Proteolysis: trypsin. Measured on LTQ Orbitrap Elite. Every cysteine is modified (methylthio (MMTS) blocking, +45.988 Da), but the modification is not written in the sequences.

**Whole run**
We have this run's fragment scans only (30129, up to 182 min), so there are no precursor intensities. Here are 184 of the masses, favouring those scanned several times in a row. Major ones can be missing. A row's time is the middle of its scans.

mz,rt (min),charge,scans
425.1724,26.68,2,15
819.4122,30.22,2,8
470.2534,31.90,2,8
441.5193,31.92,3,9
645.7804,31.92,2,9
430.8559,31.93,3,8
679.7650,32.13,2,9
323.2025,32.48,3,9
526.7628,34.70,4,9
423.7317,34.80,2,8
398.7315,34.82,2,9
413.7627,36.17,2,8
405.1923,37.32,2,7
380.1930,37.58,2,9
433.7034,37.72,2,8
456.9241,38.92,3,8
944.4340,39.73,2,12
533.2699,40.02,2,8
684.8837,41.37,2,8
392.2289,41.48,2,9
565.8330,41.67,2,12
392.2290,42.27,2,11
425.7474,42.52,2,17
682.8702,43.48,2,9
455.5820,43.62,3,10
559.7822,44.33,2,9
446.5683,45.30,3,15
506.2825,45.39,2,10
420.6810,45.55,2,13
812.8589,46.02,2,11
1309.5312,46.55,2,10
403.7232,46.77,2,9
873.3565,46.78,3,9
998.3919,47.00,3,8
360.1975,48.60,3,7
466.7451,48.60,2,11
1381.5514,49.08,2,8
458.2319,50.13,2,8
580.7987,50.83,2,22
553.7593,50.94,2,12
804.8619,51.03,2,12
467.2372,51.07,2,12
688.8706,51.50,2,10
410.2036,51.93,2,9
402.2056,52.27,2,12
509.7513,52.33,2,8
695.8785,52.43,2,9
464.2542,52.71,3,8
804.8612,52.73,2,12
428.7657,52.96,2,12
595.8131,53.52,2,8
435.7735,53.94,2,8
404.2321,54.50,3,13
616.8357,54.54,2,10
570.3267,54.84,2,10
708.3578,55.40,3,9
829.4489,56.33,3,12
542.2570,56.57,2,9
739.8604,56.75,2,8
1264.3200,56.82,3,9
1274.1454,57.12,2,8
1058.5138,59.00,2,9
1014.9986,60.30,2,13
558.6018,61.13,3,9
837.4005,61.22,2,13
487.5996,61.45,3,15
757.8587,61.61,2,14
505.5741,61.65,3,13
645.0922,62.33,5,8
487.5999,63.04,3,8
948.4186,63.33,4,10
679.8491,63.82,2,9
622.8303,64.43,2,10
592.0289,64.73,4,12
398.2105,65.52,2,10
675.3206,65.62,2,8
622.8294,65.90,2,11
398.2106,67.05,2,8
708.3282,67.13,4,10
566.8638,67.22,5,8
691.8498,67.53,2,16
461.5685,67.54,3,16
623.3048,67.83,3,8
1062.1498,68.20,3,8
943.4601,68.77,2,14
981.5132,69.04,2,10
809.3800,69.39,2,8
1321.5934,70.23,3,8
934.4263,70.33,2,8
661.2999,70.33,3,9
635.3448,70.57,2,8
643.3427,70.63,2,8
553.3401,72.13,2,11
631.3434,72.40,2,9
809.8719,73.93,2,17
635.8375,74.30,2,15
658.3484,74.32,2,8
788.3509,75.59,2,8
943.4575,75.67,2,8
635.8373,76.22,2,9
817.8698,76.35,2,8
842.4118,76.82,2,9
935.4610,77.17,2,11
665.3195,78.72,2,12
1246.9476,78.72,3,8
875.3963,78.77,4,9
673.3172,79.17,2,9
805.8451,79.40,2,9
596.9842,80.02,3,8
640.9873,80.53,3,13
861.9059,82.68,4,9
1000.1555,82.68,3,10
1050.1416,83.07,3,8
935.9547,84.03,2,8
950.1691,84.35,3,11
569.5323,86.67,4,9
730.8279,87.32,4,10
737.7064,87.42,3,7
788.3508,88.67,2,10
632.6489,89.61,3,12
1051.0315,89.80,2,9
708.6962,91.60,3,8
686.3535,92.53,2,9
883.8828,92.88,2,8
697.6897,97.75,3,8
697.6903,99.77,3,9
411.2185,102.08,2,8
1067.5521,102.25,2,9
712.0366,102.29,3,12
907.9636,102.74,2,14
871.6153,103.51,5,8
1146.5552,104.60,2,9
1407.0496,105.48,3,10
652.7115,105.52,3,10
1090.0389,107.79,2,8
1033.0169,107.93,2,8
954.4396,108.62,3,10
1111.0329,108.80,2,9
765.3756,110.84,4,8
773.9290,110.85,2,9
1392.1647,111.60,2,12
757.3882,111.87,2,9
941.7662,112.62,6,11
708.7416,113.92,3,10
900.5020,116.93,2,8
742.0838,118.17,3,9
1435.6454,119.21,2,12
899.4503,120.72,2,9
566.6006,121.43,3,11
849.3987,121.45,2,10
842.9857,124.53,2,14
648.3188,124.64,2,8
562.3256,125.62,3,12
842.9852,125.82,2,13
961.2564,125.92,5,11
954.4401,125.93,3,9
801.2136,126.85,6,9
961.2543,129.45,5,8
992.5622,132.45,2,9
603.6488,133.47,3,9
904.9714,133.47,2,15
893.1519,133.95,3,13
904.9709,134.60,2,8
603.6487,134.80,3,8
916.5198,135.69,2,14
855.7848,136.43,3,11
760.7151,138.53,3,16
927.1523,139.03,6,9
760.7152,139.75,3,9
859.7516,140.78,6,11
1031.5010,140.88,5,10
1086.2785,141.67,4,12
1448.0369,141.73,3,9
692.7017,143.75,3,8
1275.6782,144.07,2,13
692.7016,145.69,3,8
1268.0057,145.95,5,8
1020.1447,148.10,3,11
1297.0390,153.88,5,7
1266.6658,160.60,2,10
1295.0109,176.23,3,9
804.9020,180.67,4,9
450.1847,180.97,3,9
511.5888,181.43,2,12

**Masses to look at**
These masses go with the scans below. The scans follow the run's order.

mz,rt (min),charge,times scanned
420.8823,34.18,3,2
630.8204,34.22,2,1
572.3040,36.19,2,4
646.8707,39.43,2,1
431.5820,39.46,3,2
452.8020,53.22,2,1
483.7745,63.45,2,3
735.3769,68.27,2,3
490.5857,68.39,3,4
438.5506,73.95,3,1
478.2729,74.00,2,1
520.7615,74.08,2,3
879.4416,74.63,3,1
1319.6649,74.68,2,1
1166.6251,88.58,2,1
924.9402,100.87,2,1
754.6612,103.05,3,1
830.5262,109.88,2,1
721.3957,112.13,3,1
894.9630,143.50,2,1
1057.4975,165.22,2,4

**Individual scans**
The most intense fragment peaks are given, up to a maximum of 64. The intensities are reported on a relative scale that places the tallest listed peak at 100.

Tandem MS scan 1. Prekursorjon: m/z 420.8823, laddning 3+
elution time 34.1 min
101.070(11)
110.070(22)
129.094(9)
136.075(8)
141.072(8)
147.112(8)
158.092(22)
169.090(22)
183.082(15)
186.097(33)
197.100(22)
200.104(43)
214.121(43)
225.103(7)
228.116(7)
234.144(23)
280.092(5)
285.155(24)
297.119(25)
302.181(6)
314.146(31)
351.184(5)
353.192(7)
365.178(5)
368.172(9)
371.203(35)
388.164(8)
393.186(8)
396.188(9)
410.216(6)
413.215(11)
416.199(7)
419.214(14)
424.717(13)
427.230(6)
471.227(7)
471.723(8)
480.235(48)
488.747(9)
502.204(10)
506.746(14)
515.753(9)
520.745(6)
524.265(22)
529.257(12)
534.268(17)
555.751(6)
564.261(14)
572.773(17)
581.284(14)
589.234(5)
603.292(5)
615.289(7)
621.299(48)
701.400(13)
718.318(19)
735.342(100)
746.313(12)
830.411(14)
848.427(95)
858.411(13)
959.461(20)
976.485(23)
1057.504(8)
Ions assigned:
147.11: y1 +K
234.14: y2 +S
371.20: y3 +H
534.27: y4 +Y
621.30: y5 +S
735.34: y6 +N
368.17: y6²⁺
848.43: y7 +I
424.72: y7²⁺
976.49: y8 +Q
488.75: y8²⁺
524.27: y9²⁺ +A
581.28: y10²⁺ +N
214.12: b2 +VN
285.16: b3 +A
413.22: b4 +Q
353.19: y3-H2O
603.29: y5-H2O
718.32: y6-NH3
830.41: y7-H2O
416.20: y7-NH3²⁺
959.46: y8-NH3
480.24: y8-NH3²⁺
515.75: y9-NH3²⁺
572.77: y10-NH3²⁺
396.19: b4-NH3
200.10: internal AQ
314.15: internal NAQ
388.16: internal SYH
427.23: internal NAQI
502.20: internal NSYH
101.07: Q immonium
110.07: H immonium
136.08: Y immonium
Possible sequences: {"VNAQINSYHSK": "99%"}

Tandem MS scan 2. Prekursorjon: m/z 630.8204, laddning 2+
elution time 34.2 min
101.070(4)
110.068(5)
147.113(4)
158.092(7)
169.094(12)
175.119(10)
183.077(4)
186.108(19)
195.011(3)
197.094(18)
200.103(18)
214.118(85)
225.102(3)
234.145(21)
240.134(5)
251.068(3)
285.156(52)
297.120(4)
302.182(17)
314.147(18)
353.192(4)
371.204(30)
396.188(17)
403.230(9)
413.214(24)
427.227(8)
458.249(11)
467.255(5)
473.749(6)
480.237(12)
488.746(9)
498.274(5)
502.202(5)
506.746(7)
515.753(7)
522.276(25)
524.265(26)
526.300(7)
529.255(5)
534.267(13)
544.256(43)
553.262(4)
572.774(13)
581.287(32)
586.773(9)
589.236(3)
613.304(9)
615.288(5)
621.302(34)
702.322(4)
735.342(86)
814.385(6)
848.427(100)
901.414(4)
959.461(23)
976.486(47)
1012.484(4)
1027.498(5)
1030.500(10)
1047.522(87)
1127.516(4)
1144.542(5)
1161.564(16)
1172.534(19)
The same neutral mass as scan 1, in a different charge state and at about the same time. The peaks in common include scan 1's y4, y5, y6, y7, y8, y8²⁺, y9²⁺ and y10²⁺.
Ions assigned:
147.11: y1 +K
234.15: y2 +S
371.20: y3 +H
534.27: y4 +Y
621.30: y5 +S
735.34: y6 +N
848.43: y7 +I
976.49: y8 +Q
488.75: y8²⁺
1047.52: y9 +A
524.27: y9²⁺
1161.56: y10 +N
581.29: y10²⁺
214.12: b2 +VN
285.16: b3 +A
413.21: b4 +Q
526.30: b5 +I
1027.50: b9
353.19: y3-H2O
959.46: y8-NH3
480.24: y8-NH3²⁺
1030.50: y9-NH3
515.75: y9-NH3²⁺
1144.54: y10-NH3
572.77: y10-NH3²⁺
197.09: b2-NH3
396.19: b4-NH3
200.10: internal AQ
314.15: internal NAQ
427.23: internal NAQI
502.20: internal NSYH
101.07: Q immonium
Possible sequences: {"VNAQINSYHSK": "99%"}

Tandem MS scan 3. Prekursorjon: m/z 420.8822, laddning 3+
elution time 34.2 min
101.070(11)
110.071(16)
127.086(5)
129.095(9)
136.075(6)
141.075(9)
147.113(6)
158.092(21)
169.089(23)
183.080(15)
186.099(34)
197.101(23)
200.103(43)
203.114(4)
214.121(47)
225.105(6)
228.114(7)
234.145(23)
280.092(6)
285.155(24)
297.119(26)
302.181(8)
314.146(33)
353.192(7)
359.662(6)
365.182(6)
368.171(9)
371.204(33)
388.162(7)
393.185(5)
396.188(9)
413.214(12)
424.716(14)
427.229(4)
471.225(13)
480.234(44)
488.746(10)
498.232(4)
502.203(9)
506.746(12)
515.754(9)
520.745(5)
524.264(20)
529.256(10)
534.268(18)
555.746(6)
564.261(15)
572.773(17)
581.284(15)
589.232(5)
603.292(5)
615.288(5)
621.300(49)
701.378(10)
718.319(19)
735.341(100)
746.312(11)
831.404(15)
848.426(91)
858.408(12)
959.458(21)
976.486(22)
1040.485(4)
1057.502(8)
Same precursor as scan 1 and at about the same time. The peaks in common include that scan's y6, y6²⁺, y7, y7²⁺, y8, y8²⁺, y9²⁺ and y10²⁺.
Ions assigned:
147.11: y1 +K
234.15: y2 +S
371.20: y3 +H
534.27: y4 +Y
621.30: y5 +S
735.34: y6 +N
368.17: y6²⁺
848.43: y7 +I
424.72: y7²⁺
976.49: y8 +Q
488.75: y8²⁺
524.26: y9²⁺ +A
581.28: y10²⁺ +N
214.12: b2 +VN
285.16: b3 +A
413.21: b4 +Q
353.19: y3-H2O
603.29: y5-H2O
718.32: y6-NH3
359.66: y6-NH3²⁺
831.40: y7-NH3
959.46: y8-NH3
480.23: y8-NH3²⁺
515.75: y9-NH3²⁺
572.77: y10-NH3²⁺
396.19: b4-NH3
200.10: internal AQ
314.15: internal NAQ
388.16: internal SYH
427.23: internal NAQI
502.20: internal NSYH
101.07: Q immonium
110.07: H immonium
136.08: Y immonium
Possible sequences: {"VNAQINSYHSK": "99%"}

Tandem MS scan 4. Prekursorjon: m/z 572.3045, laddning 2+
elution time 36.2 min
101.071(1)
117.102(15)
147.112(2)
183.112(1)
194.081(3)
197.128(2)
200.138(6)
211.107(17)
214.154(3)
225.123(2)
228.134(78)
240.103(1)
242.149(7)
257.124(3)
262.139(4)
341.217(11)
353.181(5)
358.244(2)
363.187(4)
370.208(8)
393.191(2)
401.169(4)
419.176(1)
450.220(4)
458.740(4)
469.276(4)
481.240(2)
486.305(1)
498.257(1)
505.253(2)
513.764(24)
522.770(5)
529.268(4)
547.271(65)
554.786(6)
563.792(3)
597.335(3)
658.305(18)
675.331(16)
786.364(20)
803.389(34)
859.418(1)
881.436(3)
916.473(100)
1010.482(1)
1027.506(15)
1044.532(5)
Ions assigned:
147.11: y1 +K
262.14: y2 +D
363.19: y3 +T
450.22: y4 +S
547.27: y5 +P
675.33: y6 +Q
803.39: y7 +Q
916.47: y8 +I
458.74: y8²⁺
1044.53: y9 +Q
522.77: y9²⁺
228.13: b2 +VQ
341.22: b3 +I
469.28: b4 +Q
597.34: b5 +Q
658.31: y6-NH3
786.36: y7-NH3
393.19: y7-H2O²⁺
1027.51: y9-NH3
513.76: y9-H2O²⁺
211.11: b2-NH3
200.14: a2
563.79: prec-NH3²⁺
214.15: internal QI-CO
242.15: internal QI
257.12: internal QQ
370.21: internal QIQ
401.17: internal PSTD
101.07: Q immonium
Possible sequences: {"VQIQQPSTDK": "99%"}

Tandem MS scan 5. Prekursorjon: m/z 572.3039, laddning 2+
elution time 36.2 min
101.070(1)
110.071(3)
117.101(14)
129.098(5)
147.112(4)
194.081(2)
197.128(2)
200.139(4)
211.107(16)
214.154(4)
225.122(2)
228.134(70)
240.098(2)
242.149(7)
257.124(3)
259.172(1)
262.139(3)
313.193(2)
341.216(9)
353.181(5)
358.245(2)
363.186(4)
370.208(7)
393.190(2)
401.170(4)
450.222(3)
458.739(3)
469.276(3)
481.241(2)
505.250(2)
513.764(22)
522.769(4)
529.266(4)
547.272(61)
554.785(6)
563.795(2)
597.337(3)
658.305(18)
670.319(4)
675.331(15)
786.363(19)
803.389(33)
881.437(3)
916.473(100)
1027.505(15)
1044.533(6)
The same precursor as scan 4 and at about the same time. The peaks in common include that scan's y4, y5, y6, y7, y8, y8²⁺, y9 and y9²⁺.
Ions assigned:
147.11: y1 +K
262.14: y2 +D
363.19: y3 +T
450.22: y4 +S
547.27: y5 +P
675.33: y6 +Q
803.39: y7 +Q
916.47: y8 +I
458.74: y8²⁺
1044.53: y9 +Q
522.77: y9²⁺
228.13: b2 +VQ
341.22: b3 +I
469.28: b4 +Q
597.34: b5 +Q
529.27: y5-H2O
658.31: y6-NH3
786.36: y7-NH3
393.19: y7-H2O²⁺
1027.51: y9-NH3
513.76: y9-H2O²⁺
211.11: b2-NH3
200.14: a2
563.80: prec-NH3²⁺
214.15: internal QI-CO
242.15: internal QI
257.12: internal QQ
370.21: internal QIQ
101.07: Q immonium
Possible sequences: {"VQIQQPSTDK": "99%"}

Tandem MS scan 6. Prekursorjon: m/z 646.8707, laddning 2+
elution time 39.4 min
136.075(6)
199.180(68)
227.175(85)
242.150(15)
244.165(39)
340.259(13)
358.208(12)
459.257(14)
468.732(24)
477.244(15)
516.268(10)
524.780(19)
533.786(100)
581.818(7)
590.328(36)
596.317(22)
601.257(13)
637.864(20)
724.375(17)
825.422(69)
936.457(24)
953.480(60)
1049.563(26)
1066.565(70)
Ions assigned:
244.17: y2 +PK
358.21: y3 +N
459.26: y4 +T
596.32: y5 +H
724.38: y6 +Q
825.42: y7 +T
953.48: y8 +Q
477.24: y8²⁺
1066.57: y9 +L
533.79: y9²⁺
590.33: y10²⁺ +L
227.18: b2 +LL
340.26: b3 +L
936.46: y8-NH3
468.73: y8-NH3²⁺
524.78: y9-H2O²⁺
581.82: y10-NH3²⁺
199.18: a2
637.86: prec-H2O²⁺
242.15: internal LQ
Possible sequences: {"LLLQTQHTNPK": "99%"}

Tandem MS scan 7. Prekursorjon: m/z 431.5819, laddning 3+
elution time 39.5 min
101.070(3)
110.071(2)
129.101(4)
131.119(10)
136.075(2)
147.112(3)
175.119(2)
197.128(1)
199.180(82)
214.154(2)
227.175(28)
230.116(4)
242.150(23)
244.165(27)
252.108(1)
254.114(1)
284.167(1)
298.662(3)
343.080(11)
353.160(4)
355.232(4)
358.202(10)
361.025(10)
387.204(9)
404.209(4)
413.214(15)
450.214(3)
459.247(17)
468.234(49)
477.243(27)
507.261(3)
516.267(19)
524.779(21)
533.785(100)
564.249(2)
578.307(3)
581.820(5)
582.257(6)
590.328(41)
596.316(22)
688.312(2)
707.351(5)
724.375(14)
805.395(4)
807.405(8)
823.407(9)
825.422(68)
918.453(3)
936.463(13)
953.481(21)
The same neutral mass as scan 6, in a different charge state and at about the same time. The peaks in common include scan 6's y2, y5, y6, y7, y8, y8²⁺, y9²⁺ and y10²⁺.
Ions assigned:
147.11: y1 +K
244.17: y2 +P
596.32: y5 +HTN
298.66: y5²⁺
724.38: y6 +Q
825.42: y7 +T
413.21: y7²⁺
953.48: y8 +Q
477.24: y8²⁺
533.79: y9²⁺ +L
590.33: y10²⁺ +L
227.18: b2 +LL
129.10: y1-H2O
578.31: y5-H2O
707.35: y6-NH3
807.41: y7-H2O
404.21: y7-H2O²⁺
468.23: y8-H2O²⁺
524.78: y9-H2O²⁺
581.82: y10-NH3²⁺
199.18: a2
214.15: internal LQ-CO
230.12: internal QT
242.15: internal LQ
355.23: internal LLQ
101.07: Q immonium
110.07: H immonium
Possible sequences: {"LLLQTQHTNPK": "99%"}

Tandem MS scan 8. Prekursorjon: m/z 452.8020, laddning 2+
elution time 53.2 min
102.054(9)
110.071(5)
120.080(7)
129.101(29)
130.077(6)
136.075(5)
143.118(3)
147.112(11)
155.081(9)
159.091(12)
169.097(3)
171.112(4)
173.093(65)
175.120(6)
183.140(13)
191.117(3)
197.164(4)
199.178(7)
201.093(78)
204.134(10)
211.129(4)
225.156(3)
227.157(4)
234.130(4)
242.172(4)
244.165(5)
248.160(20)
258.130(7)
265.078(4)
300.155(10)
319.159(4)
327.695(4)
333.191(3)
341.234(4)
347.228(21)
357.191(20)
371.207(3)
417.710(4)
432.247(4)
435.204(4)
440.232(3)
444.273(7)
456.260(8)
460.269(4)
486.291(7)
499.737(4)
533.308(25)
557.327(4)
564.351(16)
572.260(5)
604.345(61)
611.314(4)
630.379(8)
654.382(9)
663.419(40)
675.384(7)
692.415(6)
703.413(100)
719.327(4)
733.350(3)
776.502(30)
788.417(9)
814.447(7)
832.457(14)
Ions assigned:
175.12: y1 +R
564.35: y4 +IIY
663.42: y5 +V
776.50: y6 +L
225.16: b2-NH3
136.08: Y immonium
Possible sequences: {"KLVIIYR": "75%", "another sequence or form": "25%"}

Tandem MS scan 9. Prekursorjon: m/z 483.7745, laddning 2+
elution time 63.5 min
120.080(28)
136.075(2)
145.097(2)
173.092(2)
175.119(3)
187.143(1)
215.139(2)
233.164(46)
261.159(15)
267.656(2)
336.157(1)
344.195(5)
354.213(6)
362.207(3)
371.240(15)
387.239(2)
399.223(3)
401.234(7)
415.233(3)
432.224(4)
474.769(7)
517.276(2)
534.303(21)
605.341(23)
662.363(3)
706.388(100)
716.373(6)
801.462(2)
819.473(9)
Ions assigned:
175.12: y1 +R
371.24: y3 +PV
534.30: y4 +Y
267.66: y4²⁺
605.34: y5 +A
706.39: y6 +T
819.47: y7 +L
261.16: b2 +FL
362.21: b3 +T
354.21: y3-NH3
517.28: y4-NH3
801.46: y7-H2O
401.23: y7-H2O²⁺
344.20: b3-H2O
415.23: b4-H2O
233.16: a2
474.77: prec-H2O²⁺
145.10: internal TA-CO
173.09: internal TA
187.14: internal LT-CO
215.14: internal LT
336.16: internal TAY
120.08: F immonium
136.08: Y immonium
Possible sequences: {"FLTAYPVR": "99%"}

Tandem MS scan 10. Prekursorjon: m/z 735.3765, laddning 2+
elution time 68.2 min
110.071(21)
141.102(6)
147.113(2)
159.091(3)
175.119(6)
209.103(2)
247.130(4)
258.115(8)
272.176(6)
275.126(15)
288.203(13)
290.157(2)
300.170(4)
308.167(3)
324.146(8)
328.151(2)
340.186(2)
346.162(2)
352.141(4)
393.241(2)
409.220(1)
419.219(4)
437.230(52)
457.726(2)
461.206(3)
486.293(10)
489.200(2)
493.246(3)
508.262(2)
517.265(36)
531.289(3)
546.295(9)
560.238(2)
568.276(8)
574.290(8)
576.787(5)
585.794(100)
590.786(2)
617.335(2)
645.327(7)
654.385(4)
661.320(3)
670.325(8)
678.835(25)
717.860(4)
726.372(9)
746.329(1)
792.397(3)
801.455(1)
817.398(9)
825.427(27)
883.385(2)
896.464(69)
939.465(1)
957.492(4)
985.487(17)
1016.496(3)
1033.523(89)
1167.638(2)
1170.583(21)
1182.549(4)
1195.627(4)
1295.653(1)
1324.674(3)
Ions assigned:
175.12: y1 +R
288.20: y2 +L
531.29: y4 +NE
825.43: y6 +FF
896.46: y7 +A
1033.52: y8 +H
517.27: y8²⁺
1170.58: y9 +H
585.79: y9²⁺
678.84: y10²⁺ +W
300.17: b2 +IW
437.23: b3 +H
574.29: b4 +H
645.33: b5 +A
792.40: b6 +F
939.47: b7 +F
1182.55: b9 +NE
1016.50: y8-NH3
508.26: y8-H2O²⁺
576.79: y9-H2O²⁺
670.33: y10-NH3²⁺
419.22: b3-H2O
272.18: a2
546.30: a4
617.34: a5
726.37: prec-H2O²⁺
209.10: internal HA
247.13: internal HH-CO
275.13: internal HH
324.15: internal WH
346.16: internal HHA
461.21: internal WHH
110.07: H immonium
159.09: W immonium
Possible sequences: {"IWHHAFFNELR": "99%"}

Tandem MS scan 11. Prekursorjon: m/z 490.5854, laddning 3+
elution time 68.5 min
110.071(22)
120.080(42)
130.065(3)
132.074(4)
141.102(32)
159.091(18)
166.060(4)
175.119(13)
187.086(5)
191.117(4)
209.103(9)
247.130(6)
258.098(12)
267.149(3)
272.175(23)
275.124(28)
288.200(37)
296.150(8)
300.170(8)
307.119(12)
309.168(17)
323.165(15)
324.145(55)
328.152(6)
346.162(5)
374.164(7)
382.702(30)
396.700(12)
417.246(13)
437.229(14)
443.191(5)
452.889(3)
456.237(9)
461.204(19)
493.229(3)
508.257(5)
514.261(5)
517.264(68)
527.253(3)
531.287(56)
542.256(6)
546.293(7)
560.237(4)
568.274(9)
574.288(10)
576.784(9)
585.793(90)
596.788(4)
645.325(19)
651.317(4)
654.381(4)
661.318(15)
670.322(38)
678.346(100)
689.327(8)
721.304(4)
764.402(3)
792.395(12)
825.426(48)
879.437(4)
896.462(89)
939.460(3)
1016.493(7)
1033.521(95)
Same neutral mass as scan 10, at another charge and at about the same time. Shared peaks include that scan's y1, y2, y4, y6, y7, y8, y8²⁺ and y9²⁺.
Ions assigned:
175.12: y1 +R
288.20: y2 +L
417.25: y3 +E
531.29: y4 +N
825.43: y6 +FF
896.46: y7 +A
1033.52: y8 +H
517.26: y8²⁺
585.79: y9²⁺ +H
452.89: y10³⁺ +W
300.17: b2 +IW
437.23: b3 +H
574.29: b4 +H
645.33: b5 +A
323.17: b5²⁺
792.40: b6 +F
396.70: b6²⁺
939.46: b7 +F
527.25: b8²⁺ +N
514.26: y4-NH3
879.44: y7-NH3
1016.49: y8-NH3
508.26: y8-H2O²⁺
576.78: y9-H2O²⁺
670.32: y10-NH3²⁺
272.18: a2
546.29: a4
764.40: a6
209.10: internal HA
247.13: internal HH-CO
275.12: internal HH
296.15: internal WH-CO
324.15: internal WH
346.16: internal HHA
461.20: internal WHH
493.23: internal HHAF
110.07: H immonium
120.08: F immonium
159.09: W immonium
Possible sequences: {"IWHHAFFNELR": "99%"}

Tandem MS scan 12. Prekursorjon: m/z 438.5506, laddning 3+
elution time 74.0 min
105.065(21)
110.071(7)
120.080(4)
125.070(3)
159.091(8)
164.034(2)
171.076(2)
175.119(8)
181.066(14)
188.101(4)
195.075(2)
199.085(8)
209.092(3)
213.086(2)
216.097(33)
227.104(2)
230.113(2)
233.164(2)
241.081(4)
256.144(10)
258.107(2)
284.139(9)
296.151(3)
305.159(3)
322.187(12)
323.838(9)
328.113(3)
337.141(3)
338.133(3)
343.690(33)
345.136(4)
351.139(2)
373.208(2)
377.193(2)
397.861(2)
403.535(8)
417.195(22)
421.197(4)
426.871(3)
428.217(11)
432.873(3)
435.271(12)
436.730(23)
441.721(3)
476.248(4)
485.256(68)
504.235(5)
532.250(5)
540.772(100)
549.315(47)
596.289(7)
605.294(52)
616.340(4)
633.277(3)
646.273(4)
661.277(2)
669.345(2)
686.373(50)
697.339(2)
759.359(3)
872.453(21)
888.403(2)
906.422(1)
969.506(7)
Ions assigned:
175.12: y1 +R
322.19: y2 +F
435.27: y3 +I
549.32: y4 +N
686.37: y5 +H
343.69: y5²⁺
872.45: y6 +W
436.73: y6²⁺
969.51: y7 +P
485.26: y7²⁺
323.84: y7³⁺
216.10: b2 +SQ
305.16: y2-NH3
669.35: y5-NH3
428.22: y6-NH3²⁺
540.77: y8-H2O²⁺
605.29: y9-NH3²⁺
328.11: b3-NH3
188.10: a2
432.87: prec-NH3³⁺
209.09: internal EP-H2O
227.10: internal EP
230.11: internal QE-CO
256.14: internal PW-CO
258.11: internal QE
284.14: internal PW
421.20: internal PWH
110.07: H immonium
120.08: F immonium
159.09: W immonium
Possible sequences: {"SQEPWHNIFR": "99%"}

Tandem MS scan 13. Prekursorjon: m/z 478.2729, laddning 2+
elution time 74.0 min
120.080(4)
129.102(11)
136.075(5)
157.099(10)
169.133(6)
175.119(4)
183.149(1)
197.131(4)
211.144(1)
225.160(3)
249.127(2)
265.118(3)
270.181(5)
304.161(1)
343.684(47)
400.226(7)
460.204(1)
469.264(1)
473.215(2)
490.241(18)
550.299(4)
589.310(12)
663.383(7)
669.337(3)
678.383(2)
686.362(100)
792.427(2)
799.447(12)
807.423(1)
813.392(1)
Ions assigned:
175.12: y1 +R
304.16: y2 +E
490.24: y3 +W
589.31: y4 +V
686.36: y5 +P
343.68: y5²⁺
799.45: y6 +L
400.23: y6²⁺
157.10: b2 +GV
270.18: b3 +L
473.22: y3-NH3
669.34: y5-NH3
129.10: a2
469.26: prec-H2O²⁺
169.13: internal PV-CO
183.15: internal LP-CO
197.13: internal PV
211.14: internal LP
Possible sequences: {"GVLPVWER": "99%"}

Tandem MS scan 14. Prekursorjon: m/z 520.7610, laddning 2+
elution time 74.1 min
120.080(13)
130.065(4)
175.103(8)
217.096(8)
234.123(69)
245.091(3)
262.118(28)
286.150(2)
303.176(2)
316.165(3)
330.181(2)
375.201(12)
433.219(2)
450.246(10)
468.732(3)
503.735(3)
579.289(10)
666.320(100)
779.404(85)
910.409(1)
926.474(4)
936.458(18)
Ions assigned:
303.18: y2 +QR
450.25: y3 +F
579.29: y4 +E
666.32: y5 +S
779.40: y6 +I
926.47: y7 +F
262.12: b2 +NF
375.20: b3 +I
286.15: y2-NH3
433.22: y3-NH3
245.09: b2-NH3
234.12: a2
120.08: F immonium
Possible sequences: {"NFISEFQR": "99%"}

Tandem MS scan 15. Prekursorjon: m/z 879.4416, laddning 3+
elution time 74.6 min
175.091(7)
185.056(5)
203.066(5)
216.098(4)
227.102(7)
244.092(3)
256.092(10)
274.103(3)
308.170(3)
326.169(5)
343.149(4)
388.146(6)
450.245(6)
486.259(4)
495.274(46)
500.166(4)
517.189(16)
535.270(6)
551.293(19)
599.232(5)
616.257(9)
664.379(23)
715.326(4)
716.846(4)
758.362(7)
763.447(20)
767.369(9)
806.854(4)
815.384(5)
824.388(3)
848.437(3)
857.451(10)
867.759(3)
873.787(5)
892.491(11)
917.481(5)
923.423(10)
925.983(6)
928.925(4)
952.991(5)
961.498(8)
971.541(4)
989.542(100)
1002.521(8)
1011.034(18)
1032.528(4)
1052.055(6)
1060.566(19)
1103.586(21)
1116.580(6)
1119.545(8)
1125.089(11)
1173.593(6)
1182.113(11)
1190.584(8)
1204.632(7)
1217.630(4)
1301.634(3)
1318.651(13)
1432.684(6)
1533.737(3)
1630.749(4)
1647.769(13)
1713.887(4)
Ions assigned:
450.25: y3 +FQR
551.29: y4 +T
664.38: y5 +I
763.45: y6 +V
892.49: y7 +E
989.54: y8 +P
495.27: y8²⁺
1103.59: y9 +N
1204.63: y10 +T
1713.89: y15
857.45: y15²⁺
925.98: y16²⁺ +H
961.50: y17²⁺ +A
1011.03: y18²⁺ +V
1060.57: y19²⁺ +V
1125.09: y20²⁺ +E
1182.11: y21²⁺ +N
1217.63: y22²⁺ +A
203.07: b2 +DS
274.10: b3 +A
388.15: b4 +N
517.19: b5 +E
616.26: b6 +V
715.33: b7 +V
923.42: b9 +AH
1119.55: b11 +PV
1190.58: b12 +A
1318.65: b13 +Q
1432.68: b14 +N
716.85: b14²⁺
1533.74: b15 +T
767.37: b15²⁺
1647.77: b16 +N
824.39: b16²⁺
952.99: y17-NH3²⁺
1002.52: y18-NH3²⁺
1052.06: y19-NH3²⁺
1116.58: y20-NH3²⁺
1173.59: y21-NH3²⁺
185.06: b2-H2O
256.09: b3-H2O
500.17: b5-NH3
599.23: b6-NH3
758.36: b15-H2O²⁺
1630.75: b16-NH3
815.38: b16-H2O²⁺
928.93: b18-NH3²⁺
216.10: internal NT
227.10: internal PE
244.09: internal NE
308.17: internal VAH
326.17: internal PEV
Possible sequences: {"DSANEVVAHPVAQNTNPEVITFQR": "99%"}

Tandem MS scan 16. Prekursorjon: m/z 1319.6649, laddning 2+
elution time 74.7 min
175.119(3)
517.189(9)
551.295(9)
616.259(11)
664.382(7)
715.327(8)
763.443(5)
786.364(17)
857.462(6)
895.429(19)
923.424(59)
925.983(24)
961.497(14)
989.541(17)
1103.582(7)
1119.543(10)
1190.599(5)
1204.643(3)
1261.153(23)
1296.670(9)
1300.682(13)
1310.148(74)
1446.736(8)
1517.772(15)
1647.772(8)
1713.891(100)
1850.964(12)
Ions assigned:
175.12: y1 +R
551.30: y4 +TFQ
664.38: y5 +I
763.44: y6 +V
989.54: y8 +PE
1103.58: y9 +N
1204.64: y10 +T
1446.74: y12 +QN
1517.77: y13 +A
1713.89: y15 +PV
857.46: y15²⁺
1850.96: y16 +H
925.98: y16²⁺
961.50: y17²⁺ +A
1261.15: y23²⁺
517.19: b5
616.26: b6 +V
715.33: b7 +V
786.36: b8 +A
923.42: b9 +H
1119.54: b11 +PV
1647.77: b16
1300.68: y11-H2O
895.43: a9
1310.15: prec-NH3²⁺
Possible sequences: {"DSANEVVAHPVAQNTNPEVITFQR via the M+2 peak": "99%"}

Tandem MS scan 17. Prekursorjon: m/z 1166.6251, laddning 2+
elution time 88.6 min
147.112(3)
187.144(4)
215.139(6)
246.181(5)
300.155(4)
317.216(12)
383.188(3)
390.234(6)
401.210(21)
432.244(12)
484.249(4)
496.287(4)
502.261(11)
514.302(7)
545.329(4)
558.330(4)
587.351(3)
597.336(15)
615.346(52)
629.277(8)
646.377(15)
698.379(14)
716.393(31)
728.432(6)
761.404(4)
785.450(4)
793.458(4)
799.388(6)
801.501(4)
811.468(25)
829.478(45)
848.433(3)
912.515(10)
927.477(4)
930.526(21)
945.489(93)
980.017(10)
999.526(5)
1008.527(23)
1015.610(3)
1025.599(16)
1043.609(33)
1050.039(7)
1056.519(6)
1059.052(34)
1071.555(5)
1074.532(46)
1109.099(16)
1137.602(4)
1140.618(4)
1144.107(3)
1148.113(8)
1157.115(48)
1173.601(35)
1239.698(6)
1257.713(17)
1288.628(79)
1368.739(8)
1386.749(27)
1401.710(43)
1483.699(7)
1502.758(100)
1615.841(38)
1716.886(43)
Ions assigned: -
Possible sequences: none found

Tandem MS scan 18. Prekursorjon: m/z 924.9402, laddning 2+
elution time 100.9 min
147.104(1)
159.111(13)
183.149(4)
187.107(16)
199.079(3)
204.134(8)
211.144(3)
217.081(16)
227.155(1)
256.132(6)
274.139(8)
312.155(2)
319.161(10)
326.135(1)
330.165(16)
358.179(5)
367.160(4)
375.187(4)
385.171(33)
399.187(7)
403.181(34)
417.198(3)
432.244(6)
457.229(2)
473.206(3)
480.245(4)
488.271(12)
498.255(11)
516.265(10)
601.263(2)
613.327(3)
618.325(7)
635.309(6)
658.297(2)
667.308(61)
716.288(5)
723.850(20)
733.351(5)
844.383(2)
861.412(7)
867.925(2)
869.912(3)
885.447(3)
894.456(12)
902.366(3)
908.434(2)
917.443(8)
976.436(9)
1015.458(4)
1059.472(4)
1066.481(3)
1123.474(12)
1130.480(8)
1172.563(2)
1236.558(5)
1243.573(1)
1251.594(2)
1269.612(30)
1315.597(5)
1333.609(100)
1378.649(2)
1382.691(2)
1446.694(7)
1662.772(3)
Ions assigned:
1333.61: y10
667.31: y10²⁺
1446.69: y11 +I
723.85: y11²⁺
1662.77: y13 +SE
187.11: b2 +SV
274.14: b3 +S
403.18: b4 +E
516.27: b5 +I
613.33: y5-NH3
1315.60: y10-H2O
385.17: b4-H2O
498.26: b5-H2O
601.26: b10-H2O²⁺
159.11: a2
375.19: a4
488.27: a5
217.08: internal SE
312.16: internal SEI-H2O
330.17: internal SEI
Possible sequences: {"SVSEIKMEYQQQINK, carrying an aluminium ion in place of three protons (+23.958 Da) at an undetermined site": "40%", "another sequence or form": "60%"}

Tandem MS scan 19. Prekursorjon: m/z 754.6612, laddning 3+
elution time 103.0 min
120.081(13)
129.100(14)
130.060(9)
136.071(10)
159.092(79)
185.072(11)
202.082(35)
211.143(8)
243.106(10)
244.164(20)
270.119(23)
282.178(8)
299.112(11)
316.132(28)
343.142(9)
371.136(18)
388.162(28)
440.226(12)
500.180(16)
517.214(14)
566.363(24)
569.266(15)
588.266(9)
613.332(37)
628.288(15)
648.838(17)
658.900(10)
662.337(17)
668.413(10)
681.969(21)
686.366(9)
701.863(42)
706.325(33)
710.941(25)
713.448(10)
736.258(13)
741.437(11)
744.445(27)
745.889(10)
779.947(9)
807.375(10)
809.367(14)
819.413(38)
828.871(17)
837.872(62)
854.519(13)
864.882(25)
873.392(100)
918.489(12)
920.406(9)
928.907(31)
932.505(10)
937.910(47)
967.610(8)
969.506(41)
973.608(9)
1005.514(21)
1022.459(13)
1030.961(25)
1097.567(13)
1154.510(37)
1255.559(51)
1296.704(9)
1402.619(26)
Ions assigned:
270.12: y2 +HN
440.23: y4 +GL
569.27: y5 +E
706.33: y6 +H
819.41: y7 +L
918.49: y8 +V
1005.51: y9 +S
1154.51: y10 +C
1255.56: y11 +T
628.29: y11²⁺
1402.62: y12 +F
809.37: y14²⁺ +NT
837.87: y15²⁺ +G
873.39: y16²⁺ +A
937.91: y17²⁺ +E
1030.96: y18²⁺ +W
202.08: b2 +SN
388.16: b3 +W
517.21: b4 +E
828.87: y15-H2O²⁺
864.88: y16-NH3²⁺
928.91: y17-H2O²⁺
371.14: b3-NH3
500.18: b4-NH3
316.13: internal WE
120.08: F immonium
159.09: W immonium
Possible sequences: {"SNWEAGNTFTCSVLHEGLHN": "99%"}

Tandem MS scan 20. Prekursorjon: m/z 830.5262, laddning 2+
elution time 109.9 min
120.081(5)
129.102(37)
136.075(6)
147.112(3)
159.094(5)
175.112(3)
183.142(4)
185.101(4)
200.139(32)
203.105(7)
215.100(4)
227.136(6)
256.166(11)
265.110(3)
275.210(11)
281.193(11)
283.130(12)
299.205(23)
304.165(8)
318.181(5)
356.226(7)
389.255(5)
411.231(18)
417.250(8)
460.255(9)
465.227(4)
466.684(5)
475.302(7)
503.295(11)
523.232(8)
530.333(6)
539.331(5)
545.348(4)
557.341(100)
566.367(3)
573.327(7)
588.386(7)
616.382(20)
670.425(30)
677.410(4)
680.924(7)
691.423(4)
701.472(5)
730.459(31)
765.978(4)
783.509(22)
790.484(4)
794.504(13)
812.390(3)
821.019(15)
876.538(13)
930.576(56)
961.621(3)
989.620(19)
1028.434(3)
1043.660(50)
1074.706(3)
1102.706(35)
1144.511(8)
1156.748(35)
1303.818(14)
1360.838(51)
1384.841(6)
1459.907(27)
Ions assigned:
147.11: y1 +K
275.21: y2 +K
557.34: y5 +PGQ
670.43: y6 +L
783.51: y7 +L
930.58: y8 +F
1043.66: y9 +L
1156.75: y10 +L
1303.82: y11 +F
1360.84: y12 +G
680.92: y12²⁺
1459.91: y13 +V
730.46: y13²⁺
794.50: y14²⁺ +K
200.14: b2 +AK
299.21: b3 +V
356.23: b4 +G
503.30: b5 +F
616.38: b6 +L
876.54: b8 +LF
989.62: b9 +L
1102.71: b10 +L
1384.84: b13 +PGQ
129.10: y1-H2O
281.19: b3-H2O
475.30: a5
588.39: a6
961.62: a9
1074.71: a10
821.02: prec-H2O²⁺
304.17: internal VGF
318.18: internal GFL
417.25: internal VGFL
120.08: F immonium
Possible sequences: {"AKVGFLLFLLPGQKK via the M+1 peak": "99%"}

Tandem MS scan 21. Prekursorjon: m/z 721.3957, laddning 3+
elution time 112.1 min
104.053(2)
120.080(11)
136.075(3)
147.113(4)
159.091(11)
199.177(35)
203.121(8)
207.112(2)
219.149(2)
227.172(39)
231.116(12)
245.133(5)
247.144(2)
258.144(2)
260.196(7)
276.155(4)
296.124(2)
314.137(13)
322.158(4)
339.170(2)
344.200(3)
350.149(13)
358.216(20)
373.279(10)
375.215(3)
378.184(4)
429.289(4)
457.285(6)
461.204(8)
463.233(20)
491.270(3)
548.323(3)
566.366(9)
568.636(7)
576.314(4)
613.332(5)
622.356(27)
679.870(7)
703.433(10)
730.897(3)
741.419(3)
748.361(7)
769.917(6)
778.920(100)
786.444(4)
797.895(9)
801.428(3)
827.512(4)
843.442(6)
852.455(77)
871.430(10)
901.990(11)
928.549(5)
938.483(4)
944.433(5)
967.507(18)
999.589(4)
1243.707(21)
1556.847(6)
Ions assigned:
147.11: y1 +K
276.16: y2 +E
928.55: y8
999.59: y9 +A
1243.71: y11 +PF
622.36: y11²⁺
679.87: y12²⁺ +D
1556.85: y14 +PT
778.92: y14²⁺
852.46: y15²⁺ +F
901.99: y16²⁺ +V
967.51: y17²⁺ +M
227.17: b2 +LI
358.22: b3 +M
457.29: b4 +V
258.14: y2-H2O
769.92: y14-H2O²⁺
843.44: y15-H2O²⁺
429.29: a4
203.12: internal MV-CO
219.15: internal VF-CO
231.12: internal MV
245.13: internal IM
247.14: internal VF
296.12: internal PTD-H2O
314.14: internal PTD
344.20: internal IMV
378.18: internal MVF
461.20: internal FPTD
491.27: internal IMVF
104.05: M immonium
120.08: F immonium
Possible sequences: {"LIMVFPTDPFATKPQVVEK via the M+2 peak": "90%"}

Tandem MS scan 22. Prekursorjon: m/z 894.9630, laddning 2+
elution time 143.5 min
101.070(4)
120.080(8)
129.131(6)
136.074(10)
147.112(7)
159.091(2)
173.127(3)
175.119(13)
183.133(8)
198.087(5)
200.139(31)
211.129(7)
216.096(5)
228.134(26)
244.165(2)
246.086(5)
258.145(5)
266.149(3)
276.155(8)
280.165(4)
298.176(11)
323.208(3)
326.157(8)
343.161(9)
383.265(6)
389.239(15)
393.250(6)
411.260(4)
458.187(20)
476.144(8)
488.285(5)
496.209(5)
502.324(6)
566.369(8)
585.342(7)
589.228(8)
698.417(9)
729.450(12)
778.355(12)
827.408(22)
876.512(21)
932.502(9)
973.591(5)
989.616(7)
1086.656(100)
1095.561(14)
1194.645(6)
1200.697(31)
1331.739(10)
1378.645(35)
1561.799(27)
Ions assigned:
147.11: y1 +K
276.16: y2 +E
389.24: y3 +I
502.32: y4 +I
729.45: y6 +NL
876.51: y7 +F
1086.66: y9 +PL
1200.70: y10 +N
1331.74: y11 +M
1561.80: y13 +DD
228.13: b2 +NL
343.16: b3 +D
458.19: b4 +D
589.23: b5 +M
258.15: y2-H2O
200.14: a2
476.14: internal DDMN
488.29: internal LFNL
585.34: internal PLFNL
120.08: F immonium
Possible sequences: {"NLDDMNPLFNLIIEK": "99%"}

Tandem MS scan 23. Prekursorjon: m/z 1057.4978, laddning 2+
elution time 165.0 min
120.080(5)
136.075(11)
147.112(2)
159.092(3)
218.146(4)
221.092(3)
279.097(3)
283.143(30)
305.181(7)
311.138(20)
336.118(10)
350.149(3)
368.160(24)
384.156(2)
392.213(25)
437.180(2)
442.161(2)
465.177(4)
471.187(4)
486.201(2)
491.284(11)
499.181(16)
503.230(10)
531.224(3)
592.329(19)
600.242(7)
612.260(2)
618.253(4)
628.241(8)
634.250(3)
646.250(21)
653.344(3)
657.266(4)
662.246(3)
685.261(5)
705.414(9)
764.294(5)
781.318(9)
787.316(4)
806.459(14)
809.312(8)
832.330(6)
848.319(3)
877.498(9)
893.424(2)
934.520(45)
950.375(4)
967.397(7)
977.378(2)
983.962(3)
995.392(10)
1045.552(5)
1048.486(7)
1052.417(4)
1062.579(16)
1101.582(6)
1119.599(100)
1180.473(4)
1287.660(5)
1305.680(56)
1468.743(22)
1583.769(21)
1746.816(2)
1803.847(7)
Ions assigned: -
Possible sequences: no reliable match

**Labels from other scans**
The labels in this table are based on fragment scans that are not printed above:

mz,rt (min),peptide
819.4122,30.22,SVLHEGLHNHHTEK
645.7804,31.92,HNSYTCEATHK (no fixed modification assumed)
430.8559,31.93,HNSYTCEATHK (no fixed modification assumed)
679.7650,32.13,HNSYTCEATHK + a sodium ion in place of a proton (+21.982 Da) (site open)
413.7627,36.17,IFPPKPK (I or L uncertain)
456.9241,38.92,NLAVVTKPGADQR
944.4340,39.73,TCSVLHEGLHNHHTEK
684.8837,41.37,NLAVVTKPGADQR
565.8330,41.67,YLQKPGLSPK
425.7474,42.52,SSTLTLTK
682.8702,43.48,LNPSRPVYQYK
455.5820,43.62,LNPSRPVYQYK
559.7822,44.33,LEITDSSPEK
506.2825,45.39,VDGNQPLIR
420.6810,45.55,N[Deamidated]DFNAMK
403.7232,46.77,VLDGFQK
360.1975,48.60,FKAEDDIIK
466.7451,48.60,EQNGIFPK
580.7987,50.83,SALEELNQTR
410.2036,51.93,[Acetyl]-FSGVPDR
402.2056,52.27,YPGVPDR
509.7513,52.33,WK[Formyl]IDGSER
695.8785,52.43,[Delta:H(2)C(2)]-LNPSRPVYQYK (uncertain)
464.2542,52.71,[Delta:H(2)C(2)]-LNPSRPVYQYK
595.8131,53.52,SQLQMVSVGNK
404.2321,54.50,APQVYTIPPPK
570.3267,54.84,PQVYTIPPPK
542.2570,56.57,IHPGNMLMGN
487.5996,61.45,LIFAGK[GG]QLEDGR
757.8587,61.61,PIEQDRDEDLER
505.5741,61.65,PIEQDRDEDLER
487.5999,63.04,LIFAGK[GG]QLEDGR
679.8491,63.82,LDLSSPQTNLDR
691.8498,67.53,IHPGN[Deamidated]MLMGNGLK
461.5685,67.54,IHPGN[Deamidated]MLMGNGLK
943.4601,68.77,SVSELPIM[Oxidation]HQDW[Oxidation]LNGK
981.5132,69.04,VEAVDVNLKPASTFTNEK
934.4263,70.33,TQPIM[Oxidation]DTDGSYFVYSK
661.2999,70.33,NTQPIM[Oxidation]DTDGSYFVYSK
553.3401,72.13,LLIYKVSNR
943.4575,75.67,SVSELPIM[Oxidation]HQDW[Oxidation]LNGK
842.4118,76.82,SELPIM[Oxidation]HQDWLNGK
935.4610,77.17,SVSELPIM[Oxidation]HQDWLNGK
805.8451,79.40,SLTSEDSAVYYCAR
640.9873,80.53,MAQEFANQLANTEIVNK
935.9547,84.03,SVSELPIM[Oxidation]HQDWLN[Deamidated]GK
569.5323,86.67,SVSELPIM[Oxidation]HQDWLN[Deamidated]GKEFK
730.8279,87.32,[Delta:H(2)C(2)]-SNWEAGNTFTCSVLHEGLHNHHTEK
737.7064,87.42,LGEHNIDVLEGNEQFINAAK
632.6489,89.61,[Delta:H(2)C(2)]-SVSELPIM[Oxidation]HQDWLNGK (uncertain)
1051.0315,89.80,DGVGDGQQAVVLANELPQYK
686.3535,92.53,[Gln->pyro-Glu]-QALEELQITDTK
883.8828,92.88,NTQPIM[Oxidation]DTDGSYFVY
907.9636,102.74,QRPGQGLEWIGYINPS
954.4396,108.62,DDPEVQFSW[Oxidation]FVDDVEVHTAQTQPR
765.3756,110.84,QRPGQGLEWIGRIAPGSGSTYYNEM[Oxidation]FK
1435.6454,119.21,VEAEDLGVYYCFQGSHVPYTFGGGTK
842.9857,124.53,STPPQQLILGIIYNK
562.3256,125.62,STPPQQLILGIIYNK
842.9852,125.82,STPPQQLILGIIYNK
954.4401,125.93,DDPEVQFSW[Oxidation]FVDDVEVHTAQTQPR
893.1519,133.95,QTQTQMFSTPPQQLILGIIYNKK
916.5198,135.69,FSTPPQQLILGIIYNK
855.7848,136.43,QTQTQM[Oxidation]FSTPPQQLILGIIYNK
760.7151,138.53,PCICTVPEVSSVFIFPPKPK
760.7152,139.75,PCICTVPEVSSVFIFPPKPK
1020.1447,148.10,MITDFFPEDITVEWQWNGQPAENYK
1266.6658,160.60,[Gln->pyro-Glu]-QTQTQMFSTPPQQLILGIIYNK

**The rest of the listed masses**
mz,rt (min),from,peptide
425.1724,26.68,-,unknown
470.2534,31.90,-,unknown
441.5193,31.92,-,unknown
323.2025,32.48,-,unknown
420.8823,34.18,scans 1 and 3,VNAQINSYHSK
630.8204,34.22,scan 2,VNAQINSYHSK
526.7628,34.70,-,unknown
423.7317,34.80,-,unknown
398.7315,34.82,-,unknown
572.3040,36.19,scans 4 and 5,VQIQQPSTDK
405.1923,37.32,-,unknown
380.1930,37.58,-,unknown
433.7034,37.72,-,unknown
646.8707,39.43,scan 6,LLLQTQHTNPK
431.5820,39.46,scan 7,LLLQTQHTNPK
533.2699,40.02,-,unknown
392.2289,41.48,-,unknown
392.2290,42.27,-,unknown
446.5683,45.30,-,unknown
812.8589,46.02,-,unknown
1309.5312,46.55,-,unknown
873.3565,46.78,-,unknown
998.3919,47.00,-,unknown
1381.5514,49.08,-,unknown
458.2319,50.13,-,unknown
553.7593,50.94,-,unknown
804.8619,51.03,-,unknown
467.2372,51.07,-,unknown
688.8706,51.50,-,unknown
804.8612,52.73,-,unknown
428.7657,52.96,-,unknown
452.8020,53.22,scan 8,KLVIIYR (uncertain)
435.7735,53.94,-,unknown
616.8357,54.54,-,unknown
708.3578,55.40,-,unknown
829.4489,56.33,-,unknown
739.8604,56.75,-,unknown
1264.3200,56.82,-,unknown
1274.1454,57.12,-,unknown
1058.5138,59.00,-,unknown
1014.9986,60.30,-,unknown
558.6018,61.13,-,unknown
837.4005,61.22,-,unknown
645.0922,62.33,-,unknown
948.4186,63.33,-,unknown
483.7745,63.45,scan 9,FLTAYPVR
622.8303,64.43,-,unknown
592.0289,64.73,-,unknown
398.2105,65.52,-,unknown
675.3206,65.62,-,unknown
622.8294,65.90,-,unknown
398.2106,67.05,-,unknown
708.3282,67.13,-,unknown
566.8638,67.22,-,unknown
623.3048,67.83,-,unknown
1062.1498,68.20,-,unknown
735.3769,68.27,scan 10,IWHHAFFNELR
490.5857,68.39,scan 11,IWHHAFFNELR
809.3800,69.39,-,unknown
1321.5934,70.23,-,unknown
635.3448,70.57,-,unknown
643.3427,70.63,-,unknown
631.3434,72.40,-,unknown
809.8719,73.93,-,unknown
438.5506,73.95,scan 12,SQEPWHNIFR
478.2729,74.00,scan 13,GVLPVWER
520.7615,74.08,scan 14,NFISEFQR
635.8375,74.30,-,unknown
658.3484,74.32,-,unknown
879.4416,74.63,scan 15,DSANEVVAHPVAQNTNPEVITFQR
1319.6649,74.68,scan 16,DSANEVVAHPVAQNTNPEVITFQR via the M+2 peak
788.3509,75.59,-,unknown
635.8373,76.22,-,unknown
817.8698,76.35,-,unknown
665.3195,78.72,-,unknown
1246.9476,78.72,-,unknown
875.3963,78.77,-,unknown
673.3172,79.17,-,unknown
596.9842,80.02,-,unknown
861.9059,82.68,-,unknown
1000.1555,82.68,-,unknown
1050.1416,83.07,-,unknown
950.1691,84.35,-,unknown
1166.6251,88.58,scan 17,unknown
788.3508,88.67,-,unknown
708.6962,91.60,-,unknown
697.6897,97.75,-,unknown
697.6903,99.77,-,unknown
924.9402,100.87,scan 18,SVSEIKMEYQQQINK with an aluminium ion in place of three protons (+23.958 Da); the site is not settled (only a guess)
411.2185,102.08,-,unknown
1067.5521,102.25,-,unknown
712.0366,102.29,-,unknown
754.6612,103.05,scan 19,SNWEAGNTFTCSVLHEGLHN
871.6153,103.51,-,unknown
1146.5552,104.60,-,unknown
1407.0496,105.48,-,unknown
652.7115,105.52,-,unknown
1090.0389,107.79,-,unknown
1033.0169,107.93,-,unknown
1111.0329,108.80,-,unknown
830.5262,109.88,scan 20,AKVGFLLFLLPGQKK via the M+1 peak
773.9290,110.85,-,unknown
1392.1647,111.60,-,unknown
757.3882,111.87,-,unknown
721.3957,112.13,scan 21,LIMVFPTDPFATKPQVVEK via the M+2 peak
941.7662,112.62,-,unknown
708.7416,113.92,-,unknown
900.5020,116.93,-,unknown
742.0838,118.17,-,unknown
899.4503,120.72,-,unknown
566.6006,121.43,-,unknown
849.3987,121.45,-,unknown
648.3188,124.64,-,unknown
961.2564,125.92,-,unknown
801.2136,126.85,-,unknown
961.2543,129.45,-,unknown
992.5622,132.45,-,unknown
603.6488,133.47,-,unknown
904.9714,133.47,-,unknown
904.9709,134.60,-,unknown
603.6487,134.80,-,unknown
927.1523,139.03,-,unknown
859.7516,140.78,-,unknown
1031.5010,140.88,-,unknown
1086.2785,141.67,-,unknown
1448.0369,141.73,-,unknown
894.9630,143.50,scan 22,NLDDMNPLFNLIIEK
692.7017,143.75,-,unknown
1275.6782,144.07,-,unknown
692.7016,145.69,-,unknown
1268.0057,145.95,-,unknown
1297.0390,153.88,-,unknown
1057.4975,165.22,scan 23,unknown
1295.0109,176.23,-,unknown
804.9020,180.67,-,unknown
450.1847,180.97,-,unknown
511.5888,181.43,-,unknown